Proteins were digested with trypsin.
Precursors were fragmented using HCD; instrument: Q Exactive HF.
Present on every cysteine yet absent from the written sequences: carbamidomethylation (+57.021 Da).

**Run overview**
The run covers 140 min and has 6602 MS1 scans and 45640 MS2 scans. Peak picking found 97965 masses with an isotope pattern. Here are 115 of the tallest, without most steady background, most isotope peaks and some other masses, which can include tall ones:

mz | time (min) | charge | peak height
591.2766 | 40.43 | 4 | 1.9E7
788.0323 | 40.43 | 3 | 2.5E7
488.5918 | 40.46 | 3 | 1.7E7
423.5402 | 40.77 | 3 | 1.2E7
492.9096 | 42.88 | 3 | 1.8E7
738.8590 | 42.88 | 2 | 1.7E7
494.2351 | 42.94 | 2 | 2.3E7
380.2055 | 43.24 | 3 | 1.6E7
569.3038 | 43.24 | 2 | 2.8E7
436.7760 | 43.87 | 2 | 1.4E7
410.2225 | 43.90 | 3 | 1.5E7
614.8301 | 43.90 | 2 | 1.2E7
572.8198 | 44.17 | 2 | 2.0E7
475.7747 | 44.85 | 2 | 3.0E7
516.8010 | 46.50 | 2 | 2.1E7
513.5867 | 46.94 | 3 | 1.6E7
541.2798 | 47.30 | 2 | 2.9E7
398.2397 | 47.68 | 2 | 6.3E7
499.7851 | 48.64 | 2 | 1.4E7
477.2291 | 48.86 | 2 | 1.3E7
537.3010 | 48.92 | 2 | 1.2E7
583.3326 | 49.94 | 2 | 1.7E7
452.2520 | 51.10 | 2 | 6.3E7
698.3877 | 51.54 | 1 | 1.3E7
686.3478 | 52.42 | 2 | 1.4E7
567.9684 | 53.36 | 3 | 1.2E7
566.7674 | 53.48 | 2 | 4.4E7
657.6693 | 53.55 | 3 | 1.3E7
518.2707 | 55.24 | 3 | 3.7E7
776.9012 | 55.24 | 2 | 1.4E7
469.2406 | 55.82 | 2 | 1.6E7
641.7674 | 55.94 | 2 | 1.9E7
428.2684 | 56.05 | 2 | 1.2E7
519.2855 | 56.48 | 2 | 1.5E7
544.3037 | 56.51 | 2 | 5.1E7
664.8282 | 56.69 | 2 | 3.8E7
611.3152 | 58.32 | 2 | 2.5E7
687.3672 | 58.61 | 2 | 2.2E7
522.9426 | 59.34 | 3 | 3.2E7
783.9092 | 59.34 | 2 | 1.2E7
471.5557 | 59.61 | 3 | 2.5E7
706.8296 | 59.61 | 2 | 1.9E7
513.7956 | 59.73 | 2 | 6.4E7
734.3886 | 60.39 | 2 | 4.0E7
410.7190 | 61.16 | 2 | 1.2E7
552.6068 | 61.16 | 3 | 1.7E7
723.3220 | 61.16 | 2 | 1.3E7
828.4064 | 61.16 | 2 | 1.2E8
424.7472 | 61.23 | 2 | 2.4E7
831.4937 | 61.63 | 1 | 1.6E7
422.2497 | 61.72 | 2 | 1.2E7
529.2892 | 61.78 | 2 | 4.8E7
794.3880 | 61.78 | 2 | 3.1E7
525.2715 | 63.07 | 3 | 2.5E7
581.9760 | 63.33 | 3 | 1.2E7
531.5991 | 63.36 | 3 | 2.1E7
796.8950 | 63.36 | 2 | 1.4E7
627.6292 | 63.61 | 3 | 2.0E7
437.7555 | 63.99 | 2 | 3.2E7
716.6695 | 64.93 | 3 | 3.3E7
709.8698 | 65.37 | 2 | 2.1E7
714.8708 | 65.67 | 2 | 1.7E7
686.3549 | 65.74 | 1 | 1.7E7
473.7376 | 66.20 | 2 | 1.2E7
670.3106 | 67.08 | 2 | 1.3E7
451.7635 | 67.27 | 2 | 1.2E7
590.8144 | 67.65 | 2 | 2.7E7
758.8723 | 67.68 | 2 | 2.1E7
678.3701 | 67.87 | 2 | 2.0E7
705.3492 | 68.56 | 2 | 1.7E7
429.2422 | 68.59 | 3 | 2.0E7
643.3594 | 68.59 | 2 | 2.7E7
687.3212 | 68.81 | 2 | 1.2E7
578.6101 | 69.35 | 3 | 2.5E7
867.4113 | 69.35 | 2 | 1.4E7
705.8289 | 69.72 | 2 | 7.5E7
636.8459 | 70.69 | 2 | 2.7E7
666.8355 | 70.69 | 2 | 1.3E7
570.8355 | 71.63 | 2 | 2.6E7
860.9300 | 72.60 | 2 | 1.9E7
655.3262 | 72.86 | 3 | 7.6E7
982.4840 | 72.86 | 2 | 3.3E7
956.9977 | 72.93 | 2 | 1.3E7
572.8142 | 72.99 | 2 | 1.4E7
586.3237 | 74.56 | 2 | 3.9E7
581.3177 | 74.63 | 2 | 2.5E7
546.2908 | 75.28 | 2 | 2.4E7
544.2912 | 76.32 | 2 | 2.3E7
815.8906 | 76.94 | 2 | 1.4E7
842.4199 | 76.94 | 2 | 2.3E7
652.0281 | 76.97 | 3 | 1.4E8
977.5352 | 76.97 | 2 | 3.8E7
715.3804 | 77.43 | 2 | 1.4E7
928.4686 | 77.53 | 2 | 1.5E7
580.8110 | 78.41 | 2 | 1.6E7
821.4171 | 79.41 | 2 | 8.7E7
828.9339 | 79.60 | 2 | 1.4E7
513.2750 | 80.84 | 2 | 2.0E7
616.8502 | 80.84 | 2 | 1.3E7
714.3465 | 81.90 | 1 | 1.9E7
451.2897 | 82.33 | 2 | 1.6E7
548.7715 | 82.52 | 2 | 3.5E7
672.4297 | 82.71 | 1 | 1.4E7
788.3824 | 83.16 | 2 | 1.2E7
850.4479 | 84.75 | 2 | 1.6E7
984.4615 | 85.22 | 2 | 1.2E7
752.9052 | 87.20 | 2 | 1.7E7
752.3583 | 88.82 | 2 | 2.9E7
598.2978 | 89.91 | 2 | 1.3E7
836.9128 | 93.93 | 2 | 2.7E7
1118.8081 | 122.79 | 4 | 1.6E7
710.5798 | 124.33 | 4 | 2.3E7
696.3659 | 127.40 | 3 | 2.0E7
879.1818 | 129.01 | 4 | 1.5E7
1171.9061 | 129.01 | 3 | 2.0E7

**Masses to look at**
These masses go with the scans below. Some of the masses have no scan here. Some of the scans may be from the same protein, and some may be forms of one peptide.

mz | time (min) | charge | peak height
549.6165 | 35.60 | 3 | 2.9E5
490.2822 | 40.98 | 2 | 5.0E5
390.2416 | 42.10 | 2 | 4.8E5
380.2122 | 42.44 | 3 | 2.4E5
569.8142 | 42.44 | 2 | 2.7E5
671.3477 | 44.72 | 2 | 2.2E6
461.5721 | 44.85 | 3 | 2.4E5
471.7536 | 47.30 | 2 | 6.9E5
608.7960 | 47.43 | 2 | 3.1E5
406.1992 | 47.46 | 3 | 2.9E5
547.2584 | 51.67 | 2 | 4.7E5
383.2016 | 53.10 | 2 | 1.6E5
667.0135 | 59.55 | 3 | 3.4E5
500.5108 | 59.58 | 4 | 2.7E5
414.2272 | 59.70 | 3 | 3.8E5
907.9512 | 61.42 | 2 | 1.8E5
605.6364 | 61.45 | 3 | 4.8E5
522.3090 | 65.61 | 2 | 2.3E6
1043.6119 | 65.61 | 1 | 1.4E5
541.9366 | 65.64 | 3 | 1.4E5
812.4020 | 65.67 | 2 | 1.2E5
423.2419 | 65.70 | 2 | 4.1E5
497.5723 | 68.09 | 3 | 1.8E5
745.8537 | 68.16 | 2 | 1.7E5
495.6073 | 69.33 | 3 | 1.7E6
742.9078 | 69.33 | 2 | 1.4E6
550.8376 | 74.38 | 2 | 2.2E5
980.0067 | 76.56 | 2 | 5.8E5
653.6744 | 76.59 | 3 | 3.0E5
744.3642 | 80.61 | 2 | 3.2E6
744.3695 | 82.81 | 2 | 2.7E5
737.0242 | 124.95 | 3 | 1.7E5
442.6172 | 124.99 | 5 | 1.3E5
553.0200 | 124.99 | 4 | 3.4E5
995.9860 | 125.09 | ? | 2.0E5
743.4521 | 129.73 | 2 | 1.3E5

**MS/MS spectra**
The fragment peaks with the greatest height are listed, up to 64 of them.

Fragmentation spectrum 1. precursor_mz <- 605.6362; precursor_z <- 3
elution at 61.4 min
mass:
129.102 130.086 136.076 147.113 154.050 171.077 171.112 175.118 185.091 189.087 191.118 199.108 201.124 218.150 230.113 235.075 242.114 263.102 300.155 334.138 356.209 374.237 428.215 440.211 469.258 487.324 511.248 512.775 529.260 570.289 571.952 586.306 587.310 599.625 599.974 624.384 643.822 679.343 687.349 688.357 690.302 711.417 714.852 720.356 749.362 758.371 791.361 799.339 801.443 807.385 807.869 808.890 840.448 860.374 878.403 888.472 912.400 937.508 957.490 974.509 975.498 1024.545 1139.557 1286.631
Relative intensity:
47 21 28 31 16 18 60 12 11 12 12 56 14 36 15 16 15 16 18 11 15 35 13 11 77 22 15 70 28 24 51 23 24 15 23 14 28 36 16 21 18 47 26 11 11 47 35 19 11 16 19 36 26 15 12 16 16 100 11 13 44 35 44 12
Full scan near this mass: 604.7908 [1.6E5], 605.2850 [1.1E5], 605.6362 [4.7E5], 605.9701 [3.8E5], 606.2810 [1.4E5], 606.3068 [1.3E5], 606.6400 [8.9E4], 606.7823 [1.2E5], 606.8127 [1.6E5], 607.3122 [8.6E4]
First choice: TPTSAAFDSPESHIGVAK
Confidence in the match: confident, 99%
Fragment ions:
129.10 y1-H2O
130.09 y1-NH3
147.11 y1
171.08 int(TS-H2O)
171.11 a2
185.09 int(SP)
189.09 int(TS)
199.11 b2
201.12 y2-NH3
218.15 y2
230.11 int(SAA)
263.10 int(FD)
300.16 b3
334.14 int(AFD)
356.21 y7²⁺
374.24 y4
428.22 int(PTSAA)
440.21 b5-H2O
469.26 y9²⁺
487.32 y5
511.25 b6-H2O
512.78 y10²⁺
529.26 b6
570.29 y11²⁺
571.95 y17³⁺
599.63 precursor-H2O³⁺
624.38 y6
643.82 y12²⁺
679.34 y13²⁺
711.42 y7
714.85 y14²⁺
749.36 y15-H2O²⁺
758.37 y15²⁺
791.36 b8
808.89 y16²⁺
840.45 y8
860.37 b9-H2O
878.40 b9
937.51 y9
1024.55 y10
1139.56 y11
1286.63 y12

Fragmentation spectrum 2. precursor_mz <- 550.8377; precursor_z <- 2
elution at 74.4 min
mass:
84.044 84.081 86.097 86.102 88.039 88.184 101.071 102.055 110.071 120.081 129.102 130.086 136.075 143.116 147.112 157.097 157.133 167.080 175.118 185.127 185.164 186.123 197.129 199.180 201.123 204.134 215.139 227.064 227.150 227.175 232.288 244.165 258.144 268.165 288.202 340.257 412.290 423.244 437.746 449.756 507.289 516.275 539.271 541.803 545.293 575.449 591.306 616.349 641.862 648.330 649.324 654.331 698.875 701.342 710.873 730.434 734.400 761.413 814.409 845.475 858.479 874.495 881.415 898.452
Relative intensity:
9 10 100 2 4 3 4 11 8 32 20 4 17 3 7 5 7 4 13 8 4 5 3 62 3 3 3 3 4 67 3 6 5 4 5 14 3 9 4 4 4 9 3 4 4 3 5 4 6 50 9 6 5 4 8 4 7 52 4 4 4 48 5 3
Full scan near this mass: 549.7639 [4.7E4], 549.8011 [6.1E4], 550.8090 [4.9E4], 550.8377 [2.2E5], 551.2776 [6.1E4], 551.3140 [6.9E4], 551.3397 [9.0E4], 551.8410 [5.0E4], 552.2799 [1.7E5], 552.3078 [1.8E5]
First choice: LLIIGNSSVGK
Confidence in the match: unlikely, 30%
Other candidates: LLLIGNSSVGK, unlikely, 30%; ILIIGNSSVGK, unlikely, 30%
Leucine and isoleucine cannot be told apart here.
Fragment ions for the leading candidate:
84.08 immonium K-NH3
86.10 immonium L/I
129.10 y1-H2O
130.09 y1-NH3
147.11 y1
157.10 int(VG)
186.12 y2-H2O
199.18 a2
204.13 y2
227.18 b2
340.26 b3
437.75 y9²⁺
591.31 y6
648.33 y7
761.41 y8
874.50 y9

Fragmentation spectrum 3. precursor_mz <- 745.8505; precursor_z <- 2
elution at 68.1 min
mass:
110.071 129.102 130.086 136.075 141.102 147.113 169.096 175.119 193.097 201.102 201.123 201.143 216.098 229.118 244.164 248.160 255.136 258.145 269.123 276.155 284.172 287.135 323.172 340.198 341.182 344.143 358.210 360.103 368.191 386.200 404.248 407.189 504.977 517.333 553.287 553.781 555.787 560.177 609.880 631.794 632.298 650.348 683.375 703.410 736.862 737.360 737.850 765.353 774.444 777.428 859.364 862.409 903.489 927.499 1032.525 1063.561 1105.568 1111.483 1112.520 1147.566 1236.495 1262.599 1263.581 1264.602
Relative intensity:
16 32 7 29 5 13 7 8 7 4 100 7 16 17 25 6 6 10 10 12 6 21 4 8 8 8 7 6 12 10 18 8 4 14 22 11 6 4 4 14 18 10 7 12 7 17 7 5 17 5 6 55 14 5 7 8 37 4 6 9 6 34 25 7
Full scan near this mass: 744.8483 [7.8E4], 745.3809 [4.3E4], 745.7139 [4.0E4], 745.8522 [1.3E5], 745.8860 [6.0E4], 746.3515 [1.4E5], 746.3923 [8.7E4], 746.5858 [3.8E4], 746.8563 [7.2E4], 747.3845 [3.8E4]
First choice: DIDDEEAWIKEK
Confidence in the match: probable, 90%
Fragment ions:
129.10 y1-H2O
130.09 y1-NH3
147.11 y1
201.12 a2
229.12 b2
258.15 y2-H2O
276.16 y2
344.14 b3
360.10 int(DDE)
404.25 y3
517.33 y4
631.79 y10²⁺
632.30 y10²⁺ M+1
703.41 y5
774.44 y6
903.49 y7
1032.53 y8
1147.57 y9
1262.60 y10

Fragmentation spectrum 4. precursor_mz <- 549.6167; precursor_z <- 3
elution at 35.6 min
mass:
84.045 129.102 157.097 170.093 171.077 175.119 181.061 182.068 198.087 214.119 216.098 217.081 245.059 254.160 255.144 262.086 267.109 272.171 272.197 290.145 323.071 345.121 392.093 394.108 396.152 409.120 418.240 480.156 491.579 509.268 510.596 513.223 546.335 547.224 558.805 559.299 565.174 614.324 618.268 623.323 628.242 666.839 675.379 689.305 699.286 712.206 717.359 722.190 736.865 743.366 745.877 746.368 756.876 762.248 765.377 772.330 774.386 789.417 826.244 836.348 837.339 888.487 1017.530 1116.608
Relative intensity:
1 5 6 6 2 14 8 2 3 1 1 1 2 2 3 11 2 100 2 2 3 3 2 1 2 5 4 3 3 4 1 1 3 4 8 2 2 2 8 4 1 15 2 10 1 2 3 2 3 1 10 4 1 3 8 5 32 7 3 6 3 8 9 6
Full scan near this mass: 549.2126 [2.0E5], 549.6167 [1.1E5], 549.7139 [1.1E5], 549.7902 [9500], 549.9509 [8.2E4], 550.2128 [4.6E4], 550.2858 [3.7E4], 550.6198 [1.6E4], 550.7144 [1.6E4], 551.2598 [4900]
First choice: VGGTSEVEVNEKKDR
Confidence in the match: confident, 99%
Fragment ions:
84.05 immonium E-H2O
129.10 a2
157.10 b2
175.12 y1
198.09 int(GGT-H2O)
214.12 b3
216.10 int(GGT)
217.08 int(SE)
290.15 y2
418.24 y3
509.27 y8²⁺
513.22 b6-H2O
546.34 y4
558.81 y9²⁺
614.32 y10-H2O²⁺
623.32 y10²⁺
666.84 y11²⁺
675.38 y5
717.36 y12²⁺
736.87 b14²⁺
745.88 y13²⁺
765.38 y14-H2O²⁺
774.39 y14²⁺
789.42 y6
888.49 y7
1017.53 y8
1116.61 y9
Likely also present: NM(ox)M(ox)AACDPR [z=2] - b2 262.09, y2 272.17, b3 409.12, b4 480.16, y4 547.22, y5 618.27, y6 689.31

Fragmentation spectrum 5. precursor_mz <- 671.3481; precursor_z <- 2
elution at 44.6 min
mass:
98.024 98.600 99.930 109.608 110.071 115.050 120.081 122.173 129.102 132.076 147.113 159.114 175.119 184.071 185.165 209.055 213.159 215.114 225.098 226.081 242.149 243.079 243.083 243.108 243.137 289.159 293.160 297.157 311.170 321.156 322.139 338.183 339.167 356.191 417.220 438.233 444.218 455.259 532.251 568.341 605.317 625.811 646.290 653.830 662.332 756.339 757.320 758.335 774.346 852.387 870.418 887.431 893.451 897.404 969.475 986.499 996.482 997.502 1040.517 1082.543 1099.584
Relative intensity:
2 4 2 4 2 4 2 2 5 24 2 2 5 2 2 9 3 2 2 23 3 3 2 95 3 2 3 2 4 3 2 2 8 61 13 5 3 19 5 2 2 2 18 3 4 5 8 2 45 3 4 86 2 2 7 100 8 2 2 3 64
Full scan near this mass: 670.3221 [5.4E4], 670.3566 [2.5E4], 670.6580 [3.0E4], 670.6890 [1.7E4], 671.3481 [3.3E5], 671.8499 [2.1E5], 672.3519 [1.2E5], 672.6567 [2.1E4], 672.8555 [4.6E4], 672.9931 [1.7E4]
First choice: NQIVIQNDQNR
Confidence in the match: confident, 99%
Fragment ions:
175.12 y1
185.17 int(IV-CO)
213.16 int(IV)
215.11 a2
225.10 b2-H2O
226.08 b2-NH3
242.15 int(QI)
243.11 b2
289.16 y2
338.18 b3-H2O
339.17 b3-NH3
356.19 b3
417.22 y3
438.23 b4-NH3
444.22 y7²⁺
455.26 b4
532.25 y4
568.34 b5
605.32 y10-H2O²⁺
646.29 y5
662.33 precursor-H2O²⁺
756.34 y6-H2O
757.32 y6-NH3
774.35 y6
887.43 y7
969.48 y8-NH3
986.50 y8
1082.54 y9-NH3
1099.58 y9

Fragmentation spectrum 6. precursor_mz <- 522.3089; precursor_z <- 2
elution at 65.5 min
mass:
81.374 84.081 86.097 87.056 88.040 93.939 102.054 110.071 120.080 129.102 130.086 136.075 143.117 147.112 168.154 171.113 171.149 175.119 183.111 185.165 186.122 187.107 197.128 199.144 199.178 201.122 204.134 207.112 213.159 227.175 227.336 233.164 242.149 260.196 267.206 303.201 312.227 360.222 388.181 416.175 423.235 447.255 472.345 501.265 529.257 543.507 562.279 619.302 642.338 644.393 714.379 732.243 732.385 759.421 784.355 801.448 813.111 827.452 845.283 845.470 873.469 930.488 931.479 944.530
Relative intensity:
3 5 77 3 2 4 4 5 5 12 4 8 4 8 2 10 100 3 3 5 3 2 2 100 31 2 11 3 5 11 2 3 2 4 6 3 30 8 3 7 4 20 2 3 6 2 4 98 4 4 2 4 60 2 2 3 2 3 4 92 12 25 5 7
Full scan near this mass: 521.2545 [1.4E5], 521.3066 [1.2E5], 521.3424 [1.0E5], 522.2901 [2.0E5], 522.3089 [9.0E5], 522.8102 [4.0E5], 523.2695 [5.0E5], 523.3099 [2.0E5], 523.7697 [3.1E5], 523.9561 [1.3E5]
First choice: VVLIGDSGVGK
Confidence in the match: confident, 98%
Fragment ions:
84.08 immonium K-NH3
86.10 immonium L/I
88.04 immonium D
129.10 y1-H2O
130.09 y1-NH3
143.12 int(IG-CO)
147.11 y1
171.11 int(IG)
171.15 a2
185.17 int(VL-CO)
186.12 y2-H2O
187.11 y2-NH3
199.14 b2
199.18 int(LI-CO)
204.13 y2
213.16 int(VL)
227.18 int(LI)
303.20 y3
312.23 b3
360.22 y4
423.24 y9²⁺
447.26 y5
562.28 y6
619.30 y7
714.38 y8-H2O
732.39 y8
827.45 y9-H2O
845.47 y9
944.53 y10

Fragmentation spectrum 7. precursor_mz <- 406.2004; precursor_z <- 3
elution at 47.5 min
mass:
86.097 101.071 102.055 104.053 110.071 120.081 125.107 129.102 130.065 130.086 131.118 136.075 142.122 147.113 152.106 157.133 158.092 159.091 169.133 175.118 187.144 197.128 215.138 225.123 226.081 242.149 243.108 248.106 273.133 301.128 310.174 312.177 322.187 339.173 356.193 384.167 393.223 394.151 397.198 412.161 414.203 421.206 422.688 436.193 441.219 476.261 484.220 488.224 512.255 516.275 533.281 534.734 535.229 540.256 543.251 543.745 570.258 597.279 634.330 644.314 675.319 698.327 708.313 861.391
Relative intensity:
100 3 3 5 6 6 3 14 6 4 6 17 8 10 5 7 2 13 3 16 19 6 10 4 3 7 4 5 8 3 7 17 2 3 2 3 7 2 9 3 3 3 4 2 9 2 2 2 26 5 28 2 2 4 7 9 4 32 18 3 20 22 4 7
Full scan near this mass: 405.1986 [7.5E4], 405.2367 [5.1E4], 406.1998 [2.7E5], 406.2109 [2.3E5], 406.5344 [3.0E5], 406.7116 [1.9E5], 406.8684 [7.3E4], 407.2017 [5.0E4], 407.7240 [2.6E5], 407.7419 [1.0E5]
First choice: IQNWFSEHR
Confidence in the match: confident, 99%
Fragment ions:
86.10 immonium L/I
101.07 immonium Q
102.06 immonium E
110.07 immonium H
120.08 immonium F
158.09 y1-NH3
159.09 immonium W
175.12 y1
225.12 b2-NH3
242.15 b2
243.11 int(QN)
273.13 int(NW-CO)
301.13 int(NW)
312.18 y2
356.19 b3
422.69 y6-NH3²⁺
441.22 y3
488.22 y7²⁺
535.23 int(NWFS)
543.25 y8-H2O²⁺
543.75 y8-NH3²⁺
675.32 y5
861.39 y6

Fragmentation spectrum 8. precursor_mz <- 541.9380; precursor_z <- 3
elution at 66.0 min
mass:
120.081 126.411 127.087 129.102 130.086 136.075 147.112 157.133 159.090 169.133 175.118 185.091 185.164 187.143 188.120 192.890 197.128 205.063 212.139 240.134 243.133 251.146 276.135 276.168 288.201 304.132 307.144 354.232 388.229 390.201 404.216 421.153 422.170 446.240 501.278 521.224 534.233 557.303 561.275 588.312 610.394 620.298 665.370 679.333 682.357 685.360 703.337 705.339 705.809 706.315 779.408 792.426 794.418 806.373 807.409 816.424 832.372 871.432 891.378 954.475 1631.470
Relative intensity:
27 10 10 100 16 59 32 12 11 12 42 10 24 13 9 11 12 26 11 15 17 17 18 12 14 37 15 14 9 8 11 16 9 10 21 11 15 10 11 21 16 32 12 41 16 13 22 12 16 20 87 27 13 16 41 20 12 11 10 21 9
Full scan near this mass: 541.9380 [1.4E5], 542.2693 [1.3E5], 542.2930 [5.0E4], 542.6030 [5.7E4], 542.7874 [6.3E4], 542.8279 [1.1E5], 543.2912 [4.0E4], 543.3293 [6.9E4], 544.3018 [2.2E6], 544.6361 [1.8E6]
First choice: LHLEDALEDSPQTR
Confidence in the match: confident, 98%
Fragment ions:
175.12 y1
251.15 b2
276.17 y2
501.28 y4
588.31 y5
679.33 b6
703.34 y6
792.43 b7
832.37 y7

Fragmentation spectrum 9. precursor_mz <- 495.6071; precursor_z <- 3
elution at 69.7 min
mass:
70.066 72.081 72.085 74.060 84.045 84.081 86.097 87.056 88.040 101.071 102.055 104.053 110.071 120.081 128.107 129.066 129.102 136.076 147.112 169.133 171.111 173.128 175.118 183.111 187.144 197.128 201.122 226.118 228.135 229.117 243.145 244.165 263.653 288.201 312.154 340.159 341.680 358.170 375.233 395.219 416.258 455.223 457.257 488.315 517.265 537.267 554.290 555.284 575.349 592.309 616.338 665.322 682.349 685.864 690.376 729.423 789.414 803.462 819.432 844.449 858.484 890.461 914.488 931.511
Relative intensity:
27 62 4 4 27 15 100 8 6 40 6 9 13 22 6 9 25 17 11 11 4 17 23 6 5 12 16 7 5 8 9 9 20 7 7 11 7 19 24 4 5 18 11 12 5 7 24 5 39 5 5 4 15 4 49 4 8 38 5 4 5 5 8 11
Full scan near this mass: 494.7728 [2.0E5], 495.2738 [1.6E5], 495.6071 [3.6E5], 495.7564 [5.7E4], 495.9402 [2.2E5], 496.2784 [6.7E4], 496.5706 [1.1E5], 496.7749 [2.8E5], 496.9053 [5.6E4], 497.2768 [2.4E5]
First choice: NKDPVQVDTLSIR
Confidence in the match: confident, 99%
Fragment ions:
70.07 immonium P
72.08 immonium V
74.06 immonium T
84.05 immonium Q-NH3
84.08 immonium K-NH3
86.10 immonium L/I
87.06 a1
88.04 immonium D
101.07 immonium Q
169.13 int(PV-CO)
173.13 int(LS-CO)
175.12 y1
183.11 int(LS-H2O)
197.13 int(PV)
201.12 int(LS)
226.12 b2-NH3
228.14 int(VQ)
243.15 b2
288.20 y2
312.15 int(DPV)
340.16 b3-H2O
341.68 b6²⁺
358.17 b3
375.23 y3
455.22 b4
457.26 y8-H2O²⁺
488.32 y4
537.27 b5-NH3
554.29 b5
665.32 b6-NH3
682.35 b6
803.46 y7
914.49 y8-NH3
931.51 y8

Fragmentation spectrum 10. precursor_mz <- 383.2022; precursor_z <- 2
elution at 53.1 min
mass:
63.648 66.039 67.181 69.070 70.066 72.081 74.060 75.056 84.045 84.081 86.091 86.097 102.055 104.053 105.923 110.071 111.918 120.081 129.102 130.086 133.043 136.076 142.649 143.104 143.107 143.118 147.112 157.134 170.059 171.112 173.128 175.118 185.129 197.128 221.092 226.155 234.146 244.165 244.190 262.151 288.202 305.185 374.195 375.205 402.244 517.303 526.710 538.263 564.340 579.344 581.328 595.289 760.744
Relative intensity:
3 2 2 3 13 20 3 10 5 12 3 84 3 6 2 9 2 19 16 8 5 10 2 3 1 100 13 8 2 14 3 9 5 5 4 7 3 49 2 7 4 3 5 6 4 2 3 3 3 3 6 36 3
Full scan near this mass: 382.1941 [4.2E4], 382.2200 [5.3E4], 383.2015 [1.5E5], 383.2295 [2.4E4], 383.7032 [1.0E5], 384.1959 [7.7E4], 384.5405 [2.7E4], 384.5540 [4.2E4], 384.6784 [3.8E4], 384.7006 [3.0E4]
First choice: GIGYMPK
Confidence in the match: probable, 85%
Other candidates: something unlisted, unlikely, 15%
Fragment ions:
70.07 immonium P
84.08 immonium K-NH3
86.10 immonium L/I
104.05 immonium M
129.10 y1-H2O
130.09 y1-NH3
136.08 immonium Y
143.12 a2
147.11 y1
171.11 b2
221.09 int(GY)
226.16 y2-H2O
244.17 y2
374.20 precursor-H2O²⁺
375.21 y3
538.26 y4
595.29 y5

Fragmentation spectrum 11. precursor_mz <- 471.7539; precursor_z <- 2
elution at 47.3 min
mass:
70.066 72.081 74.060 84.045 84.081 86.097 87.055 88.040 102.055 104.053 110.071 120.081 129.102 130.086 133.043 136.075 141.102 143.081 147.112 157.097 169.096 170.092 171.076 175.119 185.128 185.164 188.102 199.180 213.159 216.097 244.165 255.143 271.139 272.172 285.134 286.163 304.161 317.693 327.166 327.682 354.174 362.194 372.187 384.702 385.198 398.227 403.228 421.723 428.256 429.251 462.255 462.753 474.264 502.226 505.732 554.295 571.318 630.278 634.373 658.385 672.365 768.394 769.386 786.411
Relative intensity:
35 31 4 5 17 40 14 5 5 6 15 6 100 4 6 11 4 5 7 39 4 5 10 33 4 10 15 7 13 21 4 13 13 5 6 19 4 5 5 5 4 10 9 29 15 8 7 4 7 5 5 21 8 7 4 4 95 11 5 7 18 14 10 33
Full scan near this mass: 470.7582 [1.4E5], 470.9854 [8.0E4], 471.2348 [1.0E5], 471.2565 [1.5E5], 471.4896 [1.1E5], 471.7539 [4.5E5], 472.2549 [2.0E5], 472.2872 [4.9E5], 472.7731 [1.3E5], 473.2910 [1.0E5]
First choice: GVNTPALDR
Confidence in the match: confident, 99%
Fragment ions:
70.07 immonium P
72.08 immonium V
74.06 immonium T
86.10 immonium L/I
87.06 immonium N
88.04 immonium D
129.10 a2
141.10 int(PA-CO)
157.10 b2
169.10 int(PA)
175.12 y1
185.13 int(AL)
188.10 int(NT-CO)
216.10 int(NT)
271.14 b3
286.16 y5²⁺
327.68 y6-H2O²⁺
354.17 b4-H2O
372.19 b4
384.70 y7-H2O²⁺
385.20 y7-NH3²⁺
403.23 y3
474.26 y4
554.30 y5-NH3
571.32 y5
672.37 y6
769.39 y7-NH3
786.41 y7

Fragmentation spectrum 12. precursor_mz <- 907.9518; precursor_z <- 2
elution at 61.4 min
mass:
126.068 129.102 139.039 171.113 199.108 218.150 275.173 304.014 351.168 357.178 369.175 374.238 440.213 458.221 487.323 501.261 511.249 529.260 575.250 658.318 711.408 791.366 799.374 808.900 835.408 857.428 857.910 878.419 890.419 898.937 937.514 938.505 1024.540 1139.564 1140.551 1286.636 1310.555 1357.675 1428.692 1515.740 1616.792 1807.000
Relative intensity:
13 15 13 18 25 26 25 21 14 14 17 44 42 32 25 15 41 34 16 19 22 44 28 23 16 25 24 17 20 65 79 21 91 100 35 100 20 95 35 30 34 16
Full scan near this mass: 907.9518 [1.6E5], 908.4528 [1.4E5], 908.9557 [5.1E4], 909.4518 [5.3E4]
Same neutral mass as scan 1, at another charge and at about the same time. The peaks in common include scan 1's y4, y5, y7, y9, y10, y11, y12 and y16²⁺.
First choice: TPTSAAFDSPESHIGVAK
Confidence in the match: confident, 99%
Fragment ions:
129.10 y1-H2O
171.11 a2
199.11 b2
218.15 y2
357.18 int(PTSA)
369.18 b4-H2O
374.24 y4
440.21 b5-H2O
458.22 b5
487.32 y5
511.25 b6-H2O
529.26 b6
658.32 b7-H2O
711.41 y7
791.37 b8
799.37 b16²⁺
808.90 y16²⁺
857.43 y17²⁺
898.94 precursor-H2O²⁺
937.51 y9
1024.54 y10
1139.56 y11
1286.64 y12
1310.56 b13-H2O
1357.68 y13
1428.69 y14
1515.74 y15
1616.79 y16

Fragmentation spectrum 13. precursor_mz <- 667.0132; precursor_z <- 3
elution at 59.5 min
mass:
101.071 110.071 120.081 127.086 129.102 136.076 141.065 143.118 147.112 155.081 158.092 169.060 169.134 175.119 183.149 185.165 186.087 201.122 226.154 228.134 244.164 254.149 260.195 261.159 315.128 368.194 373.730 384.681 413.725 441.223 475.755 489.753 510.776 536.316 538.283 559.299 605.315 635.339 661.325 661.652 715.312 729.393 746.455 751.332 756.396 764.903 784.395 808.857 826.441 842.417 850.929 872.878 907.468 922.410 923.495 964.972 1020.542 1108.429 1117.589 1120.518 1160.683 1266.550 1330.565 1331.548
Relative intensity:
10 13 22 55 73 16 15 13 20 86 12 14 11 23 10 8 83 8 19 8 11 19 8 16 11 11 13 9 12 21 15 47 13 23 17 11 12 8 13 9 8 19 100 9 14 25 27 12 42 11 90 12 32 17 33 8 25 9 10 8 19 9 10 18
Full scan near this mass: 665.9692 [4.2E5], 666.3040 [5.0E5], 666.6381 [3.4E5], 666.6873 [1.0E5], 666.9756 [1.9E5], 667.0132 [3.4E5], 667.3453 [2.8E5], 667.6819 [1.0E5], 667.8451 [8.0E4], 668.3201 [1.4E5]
First choice: ANIGDCHATGQKPLTFLR
Confidence in the match: probable, 90%
Fragment ions:
101.07 immonium Q
110.07 immonium H
120.08 immonium F
158.09 a2
169.06 b2-NH3
175.12 y1
186.09 b2
373.73 y6²⁺
536.32 y4
605.32 y16³⁺
746.46 y6
756.40 y13-NH3²⁺
764.90 y13²⁺
842.42 y15-NH3²⁺
850.93 y15²⁺
907.47 y16²⁺
1160.68 y10

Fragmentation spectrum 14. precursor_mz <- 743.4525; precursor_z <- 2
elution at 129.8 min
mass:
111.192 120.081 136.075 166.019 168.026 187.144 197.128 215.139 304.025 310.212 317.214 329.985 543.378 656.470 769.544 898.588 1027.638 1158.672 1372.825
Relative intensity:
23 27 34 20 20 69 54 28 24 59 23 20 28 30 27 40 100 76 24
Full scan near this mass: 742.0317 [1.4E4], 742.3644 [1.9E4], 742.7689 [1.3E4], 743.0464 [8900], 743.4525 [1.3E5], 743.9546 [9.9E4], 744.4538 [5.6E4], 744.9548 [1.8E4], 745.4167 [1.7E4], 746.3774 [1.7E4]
First choice: LTLMEEILLLGLK
Confidence in the match: confident, 99%
Fragment ions:
187.14 a2
197.13 b2-H2O
215.14 b2
310.21 b3-H2O
317.21 y3
543.38 y5
656.47 y6
769.54 y7
898.59 y8
1027.64 y9
1158.67 y10
1372.83 y12

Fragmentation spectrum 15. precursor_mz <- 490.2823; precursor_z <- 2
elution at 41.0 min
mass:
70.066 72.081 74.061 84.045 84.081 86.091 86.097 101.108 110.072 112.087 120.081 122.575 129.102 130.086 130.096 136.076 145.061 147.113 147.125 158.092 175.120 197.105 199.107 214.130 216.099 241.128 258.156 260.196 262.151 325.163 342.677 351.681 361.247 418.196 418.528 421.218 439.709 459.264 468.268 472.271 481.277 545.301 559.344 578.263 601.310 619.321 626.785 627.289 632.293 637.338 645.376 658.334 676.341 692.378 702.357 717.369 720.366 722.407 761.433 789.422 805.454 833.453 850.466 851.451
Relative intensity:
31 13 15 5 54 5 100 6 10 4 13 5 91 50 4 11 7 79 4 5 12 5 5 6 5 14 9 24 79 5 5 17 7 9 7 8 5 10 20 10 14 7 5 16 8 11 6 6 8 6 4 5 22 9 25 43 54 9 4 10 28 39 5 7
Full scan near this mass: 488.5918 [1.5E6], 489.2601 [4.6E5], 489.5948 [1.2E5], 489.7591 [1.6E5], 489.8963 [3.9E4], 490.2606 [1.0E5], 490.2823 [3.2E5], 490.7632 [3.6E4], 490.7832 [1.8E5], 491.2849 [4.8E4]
First choice: TRYPTTLK
Confidence in the match: probable, 95%
Fragment ions:
70.07 immonium P
74.06 a1
84.08 immonium K-NH3
86.10 immonium L/I
101.11 immonium K
112.09 immonium R-NH3
129.10 y1-H2O
130.09 y1-NH3
136.08 immonium Y
147.11 y1
199.11 int(PT)
241.13 b2-NH3
258.16 b2
260.20 y2
351.68 b6-H2O²⁺
361.25 y3
421.22 b3
481.28 precursor-H2O²⁺
559.34 y5
601.31 b5-H2O
619.32 b5
702.36 b6-H2O
720.37 b6
722.41 y6
805.45 a7
833.45 b7

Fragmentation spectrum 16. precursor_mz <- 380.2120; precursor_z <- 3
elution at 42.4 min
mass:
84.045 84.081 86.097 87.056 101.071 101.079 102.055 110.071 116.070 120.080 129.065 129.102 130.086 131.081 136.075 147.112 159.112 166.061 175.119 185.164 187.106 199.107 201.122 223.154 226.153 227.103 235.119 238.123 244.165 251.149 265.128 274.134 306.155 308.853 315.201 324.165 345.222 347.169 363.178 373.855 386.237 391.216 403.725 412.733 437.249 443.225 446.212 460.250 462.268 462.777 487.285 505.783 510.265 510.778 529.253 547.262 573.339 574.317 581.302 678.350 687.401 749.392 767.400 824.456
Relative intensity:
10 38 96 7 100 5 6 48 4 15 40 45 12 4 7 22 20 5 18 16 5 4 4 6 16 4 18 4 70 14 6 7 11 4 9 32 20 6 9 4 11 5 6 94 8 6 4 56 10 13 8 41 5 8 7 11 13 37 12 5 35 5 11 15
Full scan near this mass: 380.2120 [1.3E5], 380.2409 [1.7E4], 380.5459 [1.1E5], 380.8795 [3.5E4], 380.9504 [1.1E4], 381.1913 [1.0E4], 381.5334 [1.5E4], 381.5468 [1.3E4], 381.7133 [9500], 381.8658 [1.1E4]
First choice: GASVHVTTAAPK
Confidence in the match: confident, 99%
Fragment ions:
84.08 immonium K-NH3
101.07 a2
110.07 immonium H
129.07 b2
129.10 y1-H2O
130.09 y1-NH3
147.11 y1
159.11 int(SV-CO)
187.11 int(SV)
201.12 int(VT)
226.15 y2-H2O
244.17 y2
306.16 int(SVH-H2O)
315.20 y3
324.17 int(SVH)
386.24 y4
403.73 y8-H2O²⁺
412.73 y8²⁺
437.25 int(VHVT)
462.27 y9²⁺
487.29 y5
505.78 y10²⁺
687.40 y7
824.46 y8

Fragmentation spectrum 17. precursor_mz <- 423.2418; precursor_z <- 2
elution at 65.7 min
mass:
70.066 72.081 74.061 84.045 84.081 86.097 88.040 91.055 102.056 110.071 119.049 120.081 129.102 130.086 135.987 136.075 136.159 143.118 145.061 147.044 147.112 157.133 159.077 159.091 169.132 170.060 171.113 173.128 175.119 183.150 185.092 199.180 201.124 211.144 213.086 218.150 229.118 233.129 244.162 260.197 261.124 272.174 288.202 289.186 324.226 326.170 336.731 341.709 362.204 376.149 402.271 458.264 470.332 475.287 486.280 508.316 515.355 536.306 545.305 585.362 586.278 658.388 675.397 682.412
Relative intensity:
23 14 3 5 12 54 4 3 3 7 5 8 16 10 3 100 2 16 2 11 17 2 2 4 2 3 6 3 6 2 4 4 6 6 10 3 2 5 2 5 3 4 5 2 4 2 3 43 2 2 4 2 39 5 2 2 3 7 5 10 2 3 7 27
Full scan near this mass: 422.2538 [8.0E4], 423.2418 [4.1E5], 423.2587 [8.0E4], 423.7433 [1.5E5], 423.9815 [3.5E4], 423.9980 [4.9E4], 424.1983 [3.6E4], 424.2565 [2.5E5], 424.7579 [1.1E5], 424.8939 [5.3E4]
First choice: YPDPLIK
Confidence in the match: likely, 70%
Other candidates: something unlisted, unlikely, 30%
Fragment ions:
70.07 immonium P
84.08 immonium K-NH3
86.10 immonium L/I
88.04 immonium D
129.10 y1-H2O
130.09 y1-NH3
136.08 immonium Y
147.11 y1
183.15 int(PL-CO)
185.09 int(PD-CO)
211.14 int(PL)
213.09 int(PD)
233.13 a2
260.20 y2
261.12 b2
324.23 int(PLI)
326.17 int(DPL)
341.71 y6²⁺
376.15 b3
470.33 y4
536.31 int(PDPLI)
585.36 y5
682.41 y6

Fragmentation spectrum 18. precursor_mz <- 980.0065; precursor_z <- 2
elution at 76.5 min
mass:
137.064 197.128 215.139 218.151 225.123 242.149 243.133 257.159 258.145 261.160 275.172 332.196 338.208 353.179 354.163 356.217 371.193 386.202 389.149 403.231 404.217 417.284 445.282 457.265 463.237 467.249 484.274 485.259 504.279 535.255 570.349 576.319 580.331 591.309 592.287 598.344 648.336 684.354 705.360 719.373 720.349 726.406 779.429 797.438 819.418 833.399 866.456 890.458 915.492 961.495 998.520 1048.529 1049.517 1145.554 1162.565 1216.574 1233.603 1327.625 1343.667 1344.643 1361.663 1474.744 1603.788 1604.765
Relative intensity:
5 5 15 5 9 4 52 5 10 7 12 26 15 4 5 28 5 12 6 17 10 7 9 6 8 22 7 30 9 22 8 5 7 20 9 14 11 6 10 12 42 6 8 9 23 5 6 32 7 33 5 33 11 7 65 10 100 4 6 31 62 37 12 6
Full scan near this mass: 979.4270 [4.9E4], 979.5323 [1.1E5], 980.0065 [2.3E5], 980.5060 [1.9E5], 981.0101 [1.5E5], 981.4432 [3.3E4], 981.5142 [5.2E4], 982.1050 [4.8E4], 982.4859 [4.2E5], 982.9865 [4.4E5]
First choice: ELLELQANSAAVESTGQAK
Confidence in the match: confident, 98%
Fragment ions:
215.14 a2
218.15 y2
225.12 b2-H2O
242.15 int(LQ)
243.13 b2
338.21 b3-H2O
353.18 int(ELQ-H2O)
356.22 b3
371.19 int(ELQ)
386.20 y4-NH3
403.23 y4
457.27 a4
467.25 b4-H2O
484.27 int(LELQ)
485.26 b4
504.28 y5
570.35 a5
580.33 b5-H2O
591.31 y6
598.34 b5
720.35 y7
726.41 b6
779.43 b7-H2O
797.44 b7
819.42 y8
890.46 y9
915.49 y18²⁺
961.50 y10
998.52 b9
1048.53 y11
1145.55 y12-NH3
1162.57 y12
1216.57 y13-NH3
1233.60 y13
1343.67 y14-H2O
1344.64 y14-NH3
1361.66 y14
1474.74 y15
1603.79 y16

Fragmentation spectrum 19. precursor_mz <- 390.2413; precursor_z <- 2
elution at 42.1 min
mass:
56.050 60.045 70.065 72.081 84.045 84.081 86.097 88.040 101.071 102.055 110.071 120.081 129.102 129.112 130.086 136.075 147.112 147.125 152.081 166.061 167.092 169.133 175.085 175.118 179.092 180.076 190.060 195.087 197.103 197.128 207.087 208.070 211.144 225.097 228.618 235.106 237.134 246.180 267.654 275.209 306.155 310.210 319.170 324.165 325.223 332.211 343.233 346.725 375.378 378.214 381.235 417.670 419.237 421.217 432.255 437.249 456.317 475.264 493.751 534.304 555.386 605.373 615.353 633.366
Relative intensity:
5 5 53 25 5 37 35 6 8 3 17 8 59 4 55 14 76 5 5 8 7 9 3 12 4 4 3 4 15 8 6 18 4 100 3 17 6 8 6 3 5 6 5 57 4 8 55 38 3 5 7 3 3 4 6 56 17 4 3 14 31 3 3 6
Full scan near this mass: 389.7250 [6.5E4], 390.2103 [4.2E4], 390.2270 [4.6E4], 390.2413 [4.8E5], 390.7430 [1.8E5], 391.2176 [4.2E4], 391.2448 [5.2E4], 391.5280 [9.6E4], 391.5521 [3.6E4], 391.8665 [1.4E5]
First choice: SHVLPVK
Confidence in the match: possible, 50%
Other candidates: SHVIPVK, possible, 50%
Leucine and isoleucine cannot be told apart here.
Fragment ions for the leading candidate:
60.05 a1
70.07 immonium P
72.08 immonium V
84.08 immonium K-NH3
86.10 immonium L/I
110.07 immonium H
129.10 y1-H2O
130.09 y1-NH3
147.11 y1
169.13 int(PV-CO)
197.10 a2
197.13 int(PV)
207.09 b2-H2O
211.14 int(LP)
225.10 b2
237.13 int(HV)
246.18 y2
267.65 b5²⁺
306.16 b3-H2O
310.21 int(VLP)
324.17 b3
325.22 y3-H2O
343.23 y3
346.73 y6²⁺
381.24 precursor-H2O²⁺
419.24 b4-H2O
437.25 b4
456.32 y4
534.30 b5
555.39 y5
605.37 a6
615.35 b6-H2O
633.37 b6

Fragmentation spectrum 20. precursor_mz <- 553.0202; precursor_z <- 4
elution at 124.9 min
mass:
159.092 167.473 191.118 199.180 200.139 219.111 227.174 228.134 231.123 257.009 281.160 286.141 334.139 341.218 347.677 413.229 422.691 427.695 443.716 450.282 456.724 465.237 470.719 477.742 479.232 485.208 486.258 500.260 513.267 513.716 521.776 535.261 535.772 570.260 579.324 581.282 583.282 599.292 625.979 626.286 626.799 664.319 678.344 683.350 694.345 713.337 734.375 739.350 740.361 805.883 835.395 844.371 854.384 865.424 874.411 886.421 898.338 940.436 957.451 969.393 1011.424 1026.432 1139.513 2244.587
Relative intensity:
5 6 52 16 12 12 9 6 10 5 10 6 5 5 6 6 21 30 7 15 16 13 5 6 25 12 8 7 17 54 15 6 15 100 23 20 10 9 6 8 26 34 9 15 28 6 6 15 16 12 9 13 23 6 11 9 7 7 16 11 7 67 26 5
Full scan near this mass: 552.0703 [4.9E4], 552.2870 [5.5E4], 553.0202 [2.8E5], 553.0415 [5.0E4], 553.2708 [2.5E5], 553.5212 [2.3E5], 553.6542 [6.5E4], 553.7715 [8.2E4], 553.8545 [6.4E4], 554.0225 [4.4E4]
First choice: AFDKHMNLILGDCDEFRK
Confidence in the match: confident, 99%
Fragment ions:
191.12 a2
199.18 int(LI-CO)
200.14 int(NL-CO)
219.11 b2
227.17 int(LI)
228.13 int(NL)
281.16 y4-H2O²⁺
286.14 int(LGD)
334.14 b3
341.22 int(NLI)
347.68 y5²⁺
422.69 b7²⁺
427.70 y6²⁺
450.28 y3
470.72 b8-NH3²⁺
479.23 b8²⁺
485.21 y7²⁺
513.72 y8²⁺
535.26 y17⁴⁺
535.77 b9²⁺
570.26 y9²⁺
579.32 y4
581.28 b5-H2O
583.28 y14³⁺
599.29 b5
625.98 y15³⁺
626.80 y10²⁺
664.32 y16³⁺
678.34 b12²⁺
683.35 y11²⁺
694.35 y5
713.34 y17³⁺
740.36 y12²⁺
805.88 y13²⁺
844.37 b7
854.38 y6
865.42 y14-H2O²⁺
874.41 y14²⁺
940.44 b8-NH3
957.45 b8
969.39 y7
1026.43 y8
1139.51 y9

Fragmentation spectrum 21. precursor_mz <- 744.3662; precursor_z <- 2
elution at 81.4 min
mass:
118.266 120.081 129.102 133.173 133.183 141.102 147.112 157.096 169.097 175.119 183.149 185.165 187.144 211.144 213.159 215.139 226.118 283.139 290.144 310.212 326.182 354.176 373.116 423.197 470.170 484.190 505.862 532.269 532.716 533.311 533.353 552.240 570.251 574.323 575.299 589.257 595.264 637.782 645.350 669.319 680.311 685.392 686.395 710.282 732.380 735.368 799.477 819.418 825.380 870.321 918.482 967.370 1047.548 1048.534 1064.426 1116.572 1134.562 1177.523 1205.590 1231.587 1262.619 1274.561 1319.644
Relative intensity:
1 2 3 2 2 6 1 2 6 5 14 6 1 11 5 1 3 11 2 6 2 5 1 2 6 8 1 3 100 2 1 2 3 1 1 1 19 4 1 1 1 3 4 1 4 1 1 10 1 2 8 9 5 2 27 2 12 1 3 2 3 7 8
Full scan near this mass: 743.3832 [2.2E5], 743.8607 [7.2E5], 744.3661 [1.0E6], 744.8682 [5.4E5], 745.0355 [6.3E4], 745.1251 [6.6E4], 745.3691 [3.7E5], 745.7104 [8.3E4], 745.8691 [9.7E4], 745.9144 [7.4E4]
First choice: AGPSGAEVSSILEDR
Confidence in the match: probable, 85%
Other candidates: something unlisted, unlikely, 15%
Fragment ions:
175.12 y1
226.12 b3
290.14 y2
423.20 b6-H2O
532.27 y4
552.24 b7-H2O
570.25 b7
645.35 y5
669.32 b8
732.38 y6
735.37 precursor-H2O²⁺
819.42 y7
825.38 b10-H2O
918.48 y8
1262.62 y12

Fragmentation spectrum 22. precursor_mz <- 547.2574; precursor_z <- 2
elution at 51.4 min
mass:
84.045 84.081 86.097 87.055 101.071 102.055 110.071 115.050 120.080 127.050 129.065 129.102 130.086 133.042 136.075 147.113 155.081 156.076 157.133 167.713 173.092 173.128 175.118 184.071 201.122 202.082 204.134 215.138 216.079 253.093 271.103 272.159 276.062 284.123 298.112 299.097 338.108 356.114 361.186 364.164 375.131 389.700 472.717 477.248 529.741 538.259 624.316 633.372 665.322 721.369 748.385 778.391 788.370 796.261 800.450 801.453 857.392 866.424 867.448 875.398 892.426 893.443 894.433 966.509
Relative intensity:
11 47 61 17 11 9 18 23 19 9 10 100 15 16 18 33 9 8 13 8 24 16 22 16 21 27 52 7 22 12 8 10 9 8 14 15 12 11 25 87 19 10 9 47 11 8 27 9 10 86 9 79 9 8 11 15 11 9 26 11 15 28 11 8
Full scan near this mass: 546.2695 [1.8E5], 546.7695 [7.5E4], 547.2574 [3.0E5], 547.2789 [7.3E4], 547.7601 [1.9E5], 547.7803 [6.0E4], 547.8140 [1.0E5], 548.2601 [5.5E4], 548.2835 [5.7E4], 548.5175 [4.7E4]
First choice: GGSNGPFLCGK
Confidence in the match: confident, 99%
Fragment ions:
84.08 immonium K-NH3
86.10 immonium L/I
87.06 a2
115.05 b2
120.08 immonium F
129.10 y1-H2O
130.09 y1-NH3
133.04 immonium C(cam)
147.11 y1
155.08 int(GP)
184.07 b3-H2O
202.08 b3
204.13 y2
298.11 b4-H2O
299.10 b4-NH3
361.19 y6²⁺
364.16 y3
389.70 y7²⁺
477.25 y4
624.32 y5
721.37 y6
778.39 y7
875.40 y8-NH3
892.43 y8

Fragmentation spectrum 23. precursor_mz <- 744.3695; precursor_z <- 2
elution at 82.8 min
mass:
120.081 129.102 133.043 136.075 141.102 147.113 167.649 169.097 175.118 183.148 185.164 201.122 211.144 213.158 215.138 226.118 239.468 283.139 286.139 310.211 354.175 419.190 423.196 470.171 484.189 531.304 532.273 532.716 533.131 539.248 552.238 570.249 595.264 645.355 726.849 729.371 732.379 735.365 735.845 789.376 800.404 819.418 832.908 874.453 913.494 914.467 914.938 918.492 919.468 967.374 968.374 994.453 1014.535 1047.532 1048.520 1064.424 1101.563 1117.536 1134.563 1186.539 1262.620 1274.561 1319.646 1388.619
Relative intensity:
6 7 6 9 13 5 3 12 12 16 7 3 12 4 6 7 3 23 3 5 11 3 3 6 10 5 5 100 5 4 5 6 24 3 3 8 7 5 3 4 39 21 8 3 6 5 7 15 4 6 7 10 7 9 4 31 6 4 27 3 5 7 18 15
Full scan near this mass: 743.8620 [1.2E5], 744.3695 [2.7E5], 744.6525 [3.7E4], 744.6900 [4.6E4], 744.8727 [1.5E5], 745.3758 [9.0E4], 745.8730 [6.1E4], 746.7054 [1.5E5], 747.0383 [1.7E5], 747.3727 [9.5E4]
The same precursor as scan 21. Shared peaks include scan 21's b7, y1, y4, y5, y6, y7, y8 and y12.
First choice: AGPSGAEVSSILEDR
Confidence in the match: probable, 95%
Fragment ions:
175.12 y1
226.12 b3
419.19 y3
423.20 b6-H2O
532.27 y4
552.24 b7-H2O
570.25 b7
645.36 y5
732.38 y6
735.37 precursor-H2O²⁺
735.85 precursor-NH3²⁺
819.42 y7
918.49 y8
1047.53 y9
1262.62 y12

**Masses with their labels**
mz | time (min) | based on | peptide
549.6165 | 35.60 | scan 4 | VGGTSEVEVNEKKDR
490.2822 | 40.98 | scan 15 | TRYPTTLK
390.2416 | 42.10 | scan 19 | SHVLPVK (I or L uncertain)
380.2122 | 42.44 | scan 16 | GASVHVTTAAPK
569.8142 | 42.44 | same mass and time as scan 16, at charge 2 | GASVHVTTAAPK
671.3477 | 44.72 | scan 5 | NQIVIQNDQNR
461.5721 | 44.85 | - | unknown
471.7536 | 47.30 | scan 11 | GVNTPALDR
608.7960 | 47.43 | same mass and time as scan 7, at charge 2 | IQNWFSEHR
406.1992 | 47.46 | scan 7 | IQNWFSEHR
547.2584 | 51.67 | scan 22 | GGSNGPFLCGK
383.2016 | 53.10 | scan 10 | GIGYMPK
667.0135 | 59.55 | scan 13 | ANIGDCHATGQKPLTFLR
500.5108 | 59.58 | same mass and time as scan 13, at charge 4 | ANIGDCHATGQKPLTFLR
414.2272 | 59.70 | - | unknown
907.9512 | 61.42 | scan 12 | TPTSAAFDSPESHIGVAK
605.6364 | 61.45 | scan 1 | TPTSAAFDSPESHIGVAK
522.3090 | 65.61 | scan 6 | VVLIGDSGVGK
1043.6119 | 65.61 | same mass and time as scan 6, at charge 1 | VVLIGDSGVGK
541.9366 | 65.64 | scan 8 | LHLEDALEDSPQTR
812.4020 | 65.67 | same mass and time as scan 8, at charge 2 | LHLEDALEDSPQTR
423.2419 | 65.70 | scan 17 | YPDPLIK (uncertain)
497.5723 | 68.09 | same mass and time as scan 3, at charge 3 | DIDDEEAWIKEK
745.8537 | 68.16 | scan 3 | DIDDEEAWIKEK
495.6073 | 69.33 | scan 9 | NKDPVQVDTLSIR
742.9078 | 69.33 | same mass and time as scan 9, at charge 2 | NKDPVQVDTLSIR
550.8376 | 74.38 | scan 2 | LLIIGNSSVGK (I or L uncertain)
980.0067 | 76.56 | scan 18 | ELLELQANSAAVESTGQAK
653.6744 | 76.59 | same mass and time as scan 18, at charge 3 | ELLELQANSAAVESTGQAK
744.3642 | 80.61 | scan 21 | AGPSGAEVSSILEDR
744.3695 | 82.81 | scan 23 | AGPSGAEVSSILEDR
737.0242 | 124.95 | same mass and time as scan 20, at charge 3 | AFDKHMNLILGDCDEFRK
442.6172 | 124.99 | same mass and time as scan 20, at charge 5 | AFDKHMNLILGDCDEFRK
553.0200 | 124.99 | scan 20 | AFDKHMNLILGDCDEFRK
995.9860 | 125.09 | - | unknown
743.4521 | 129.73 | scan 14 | LTLMEEILLLGLK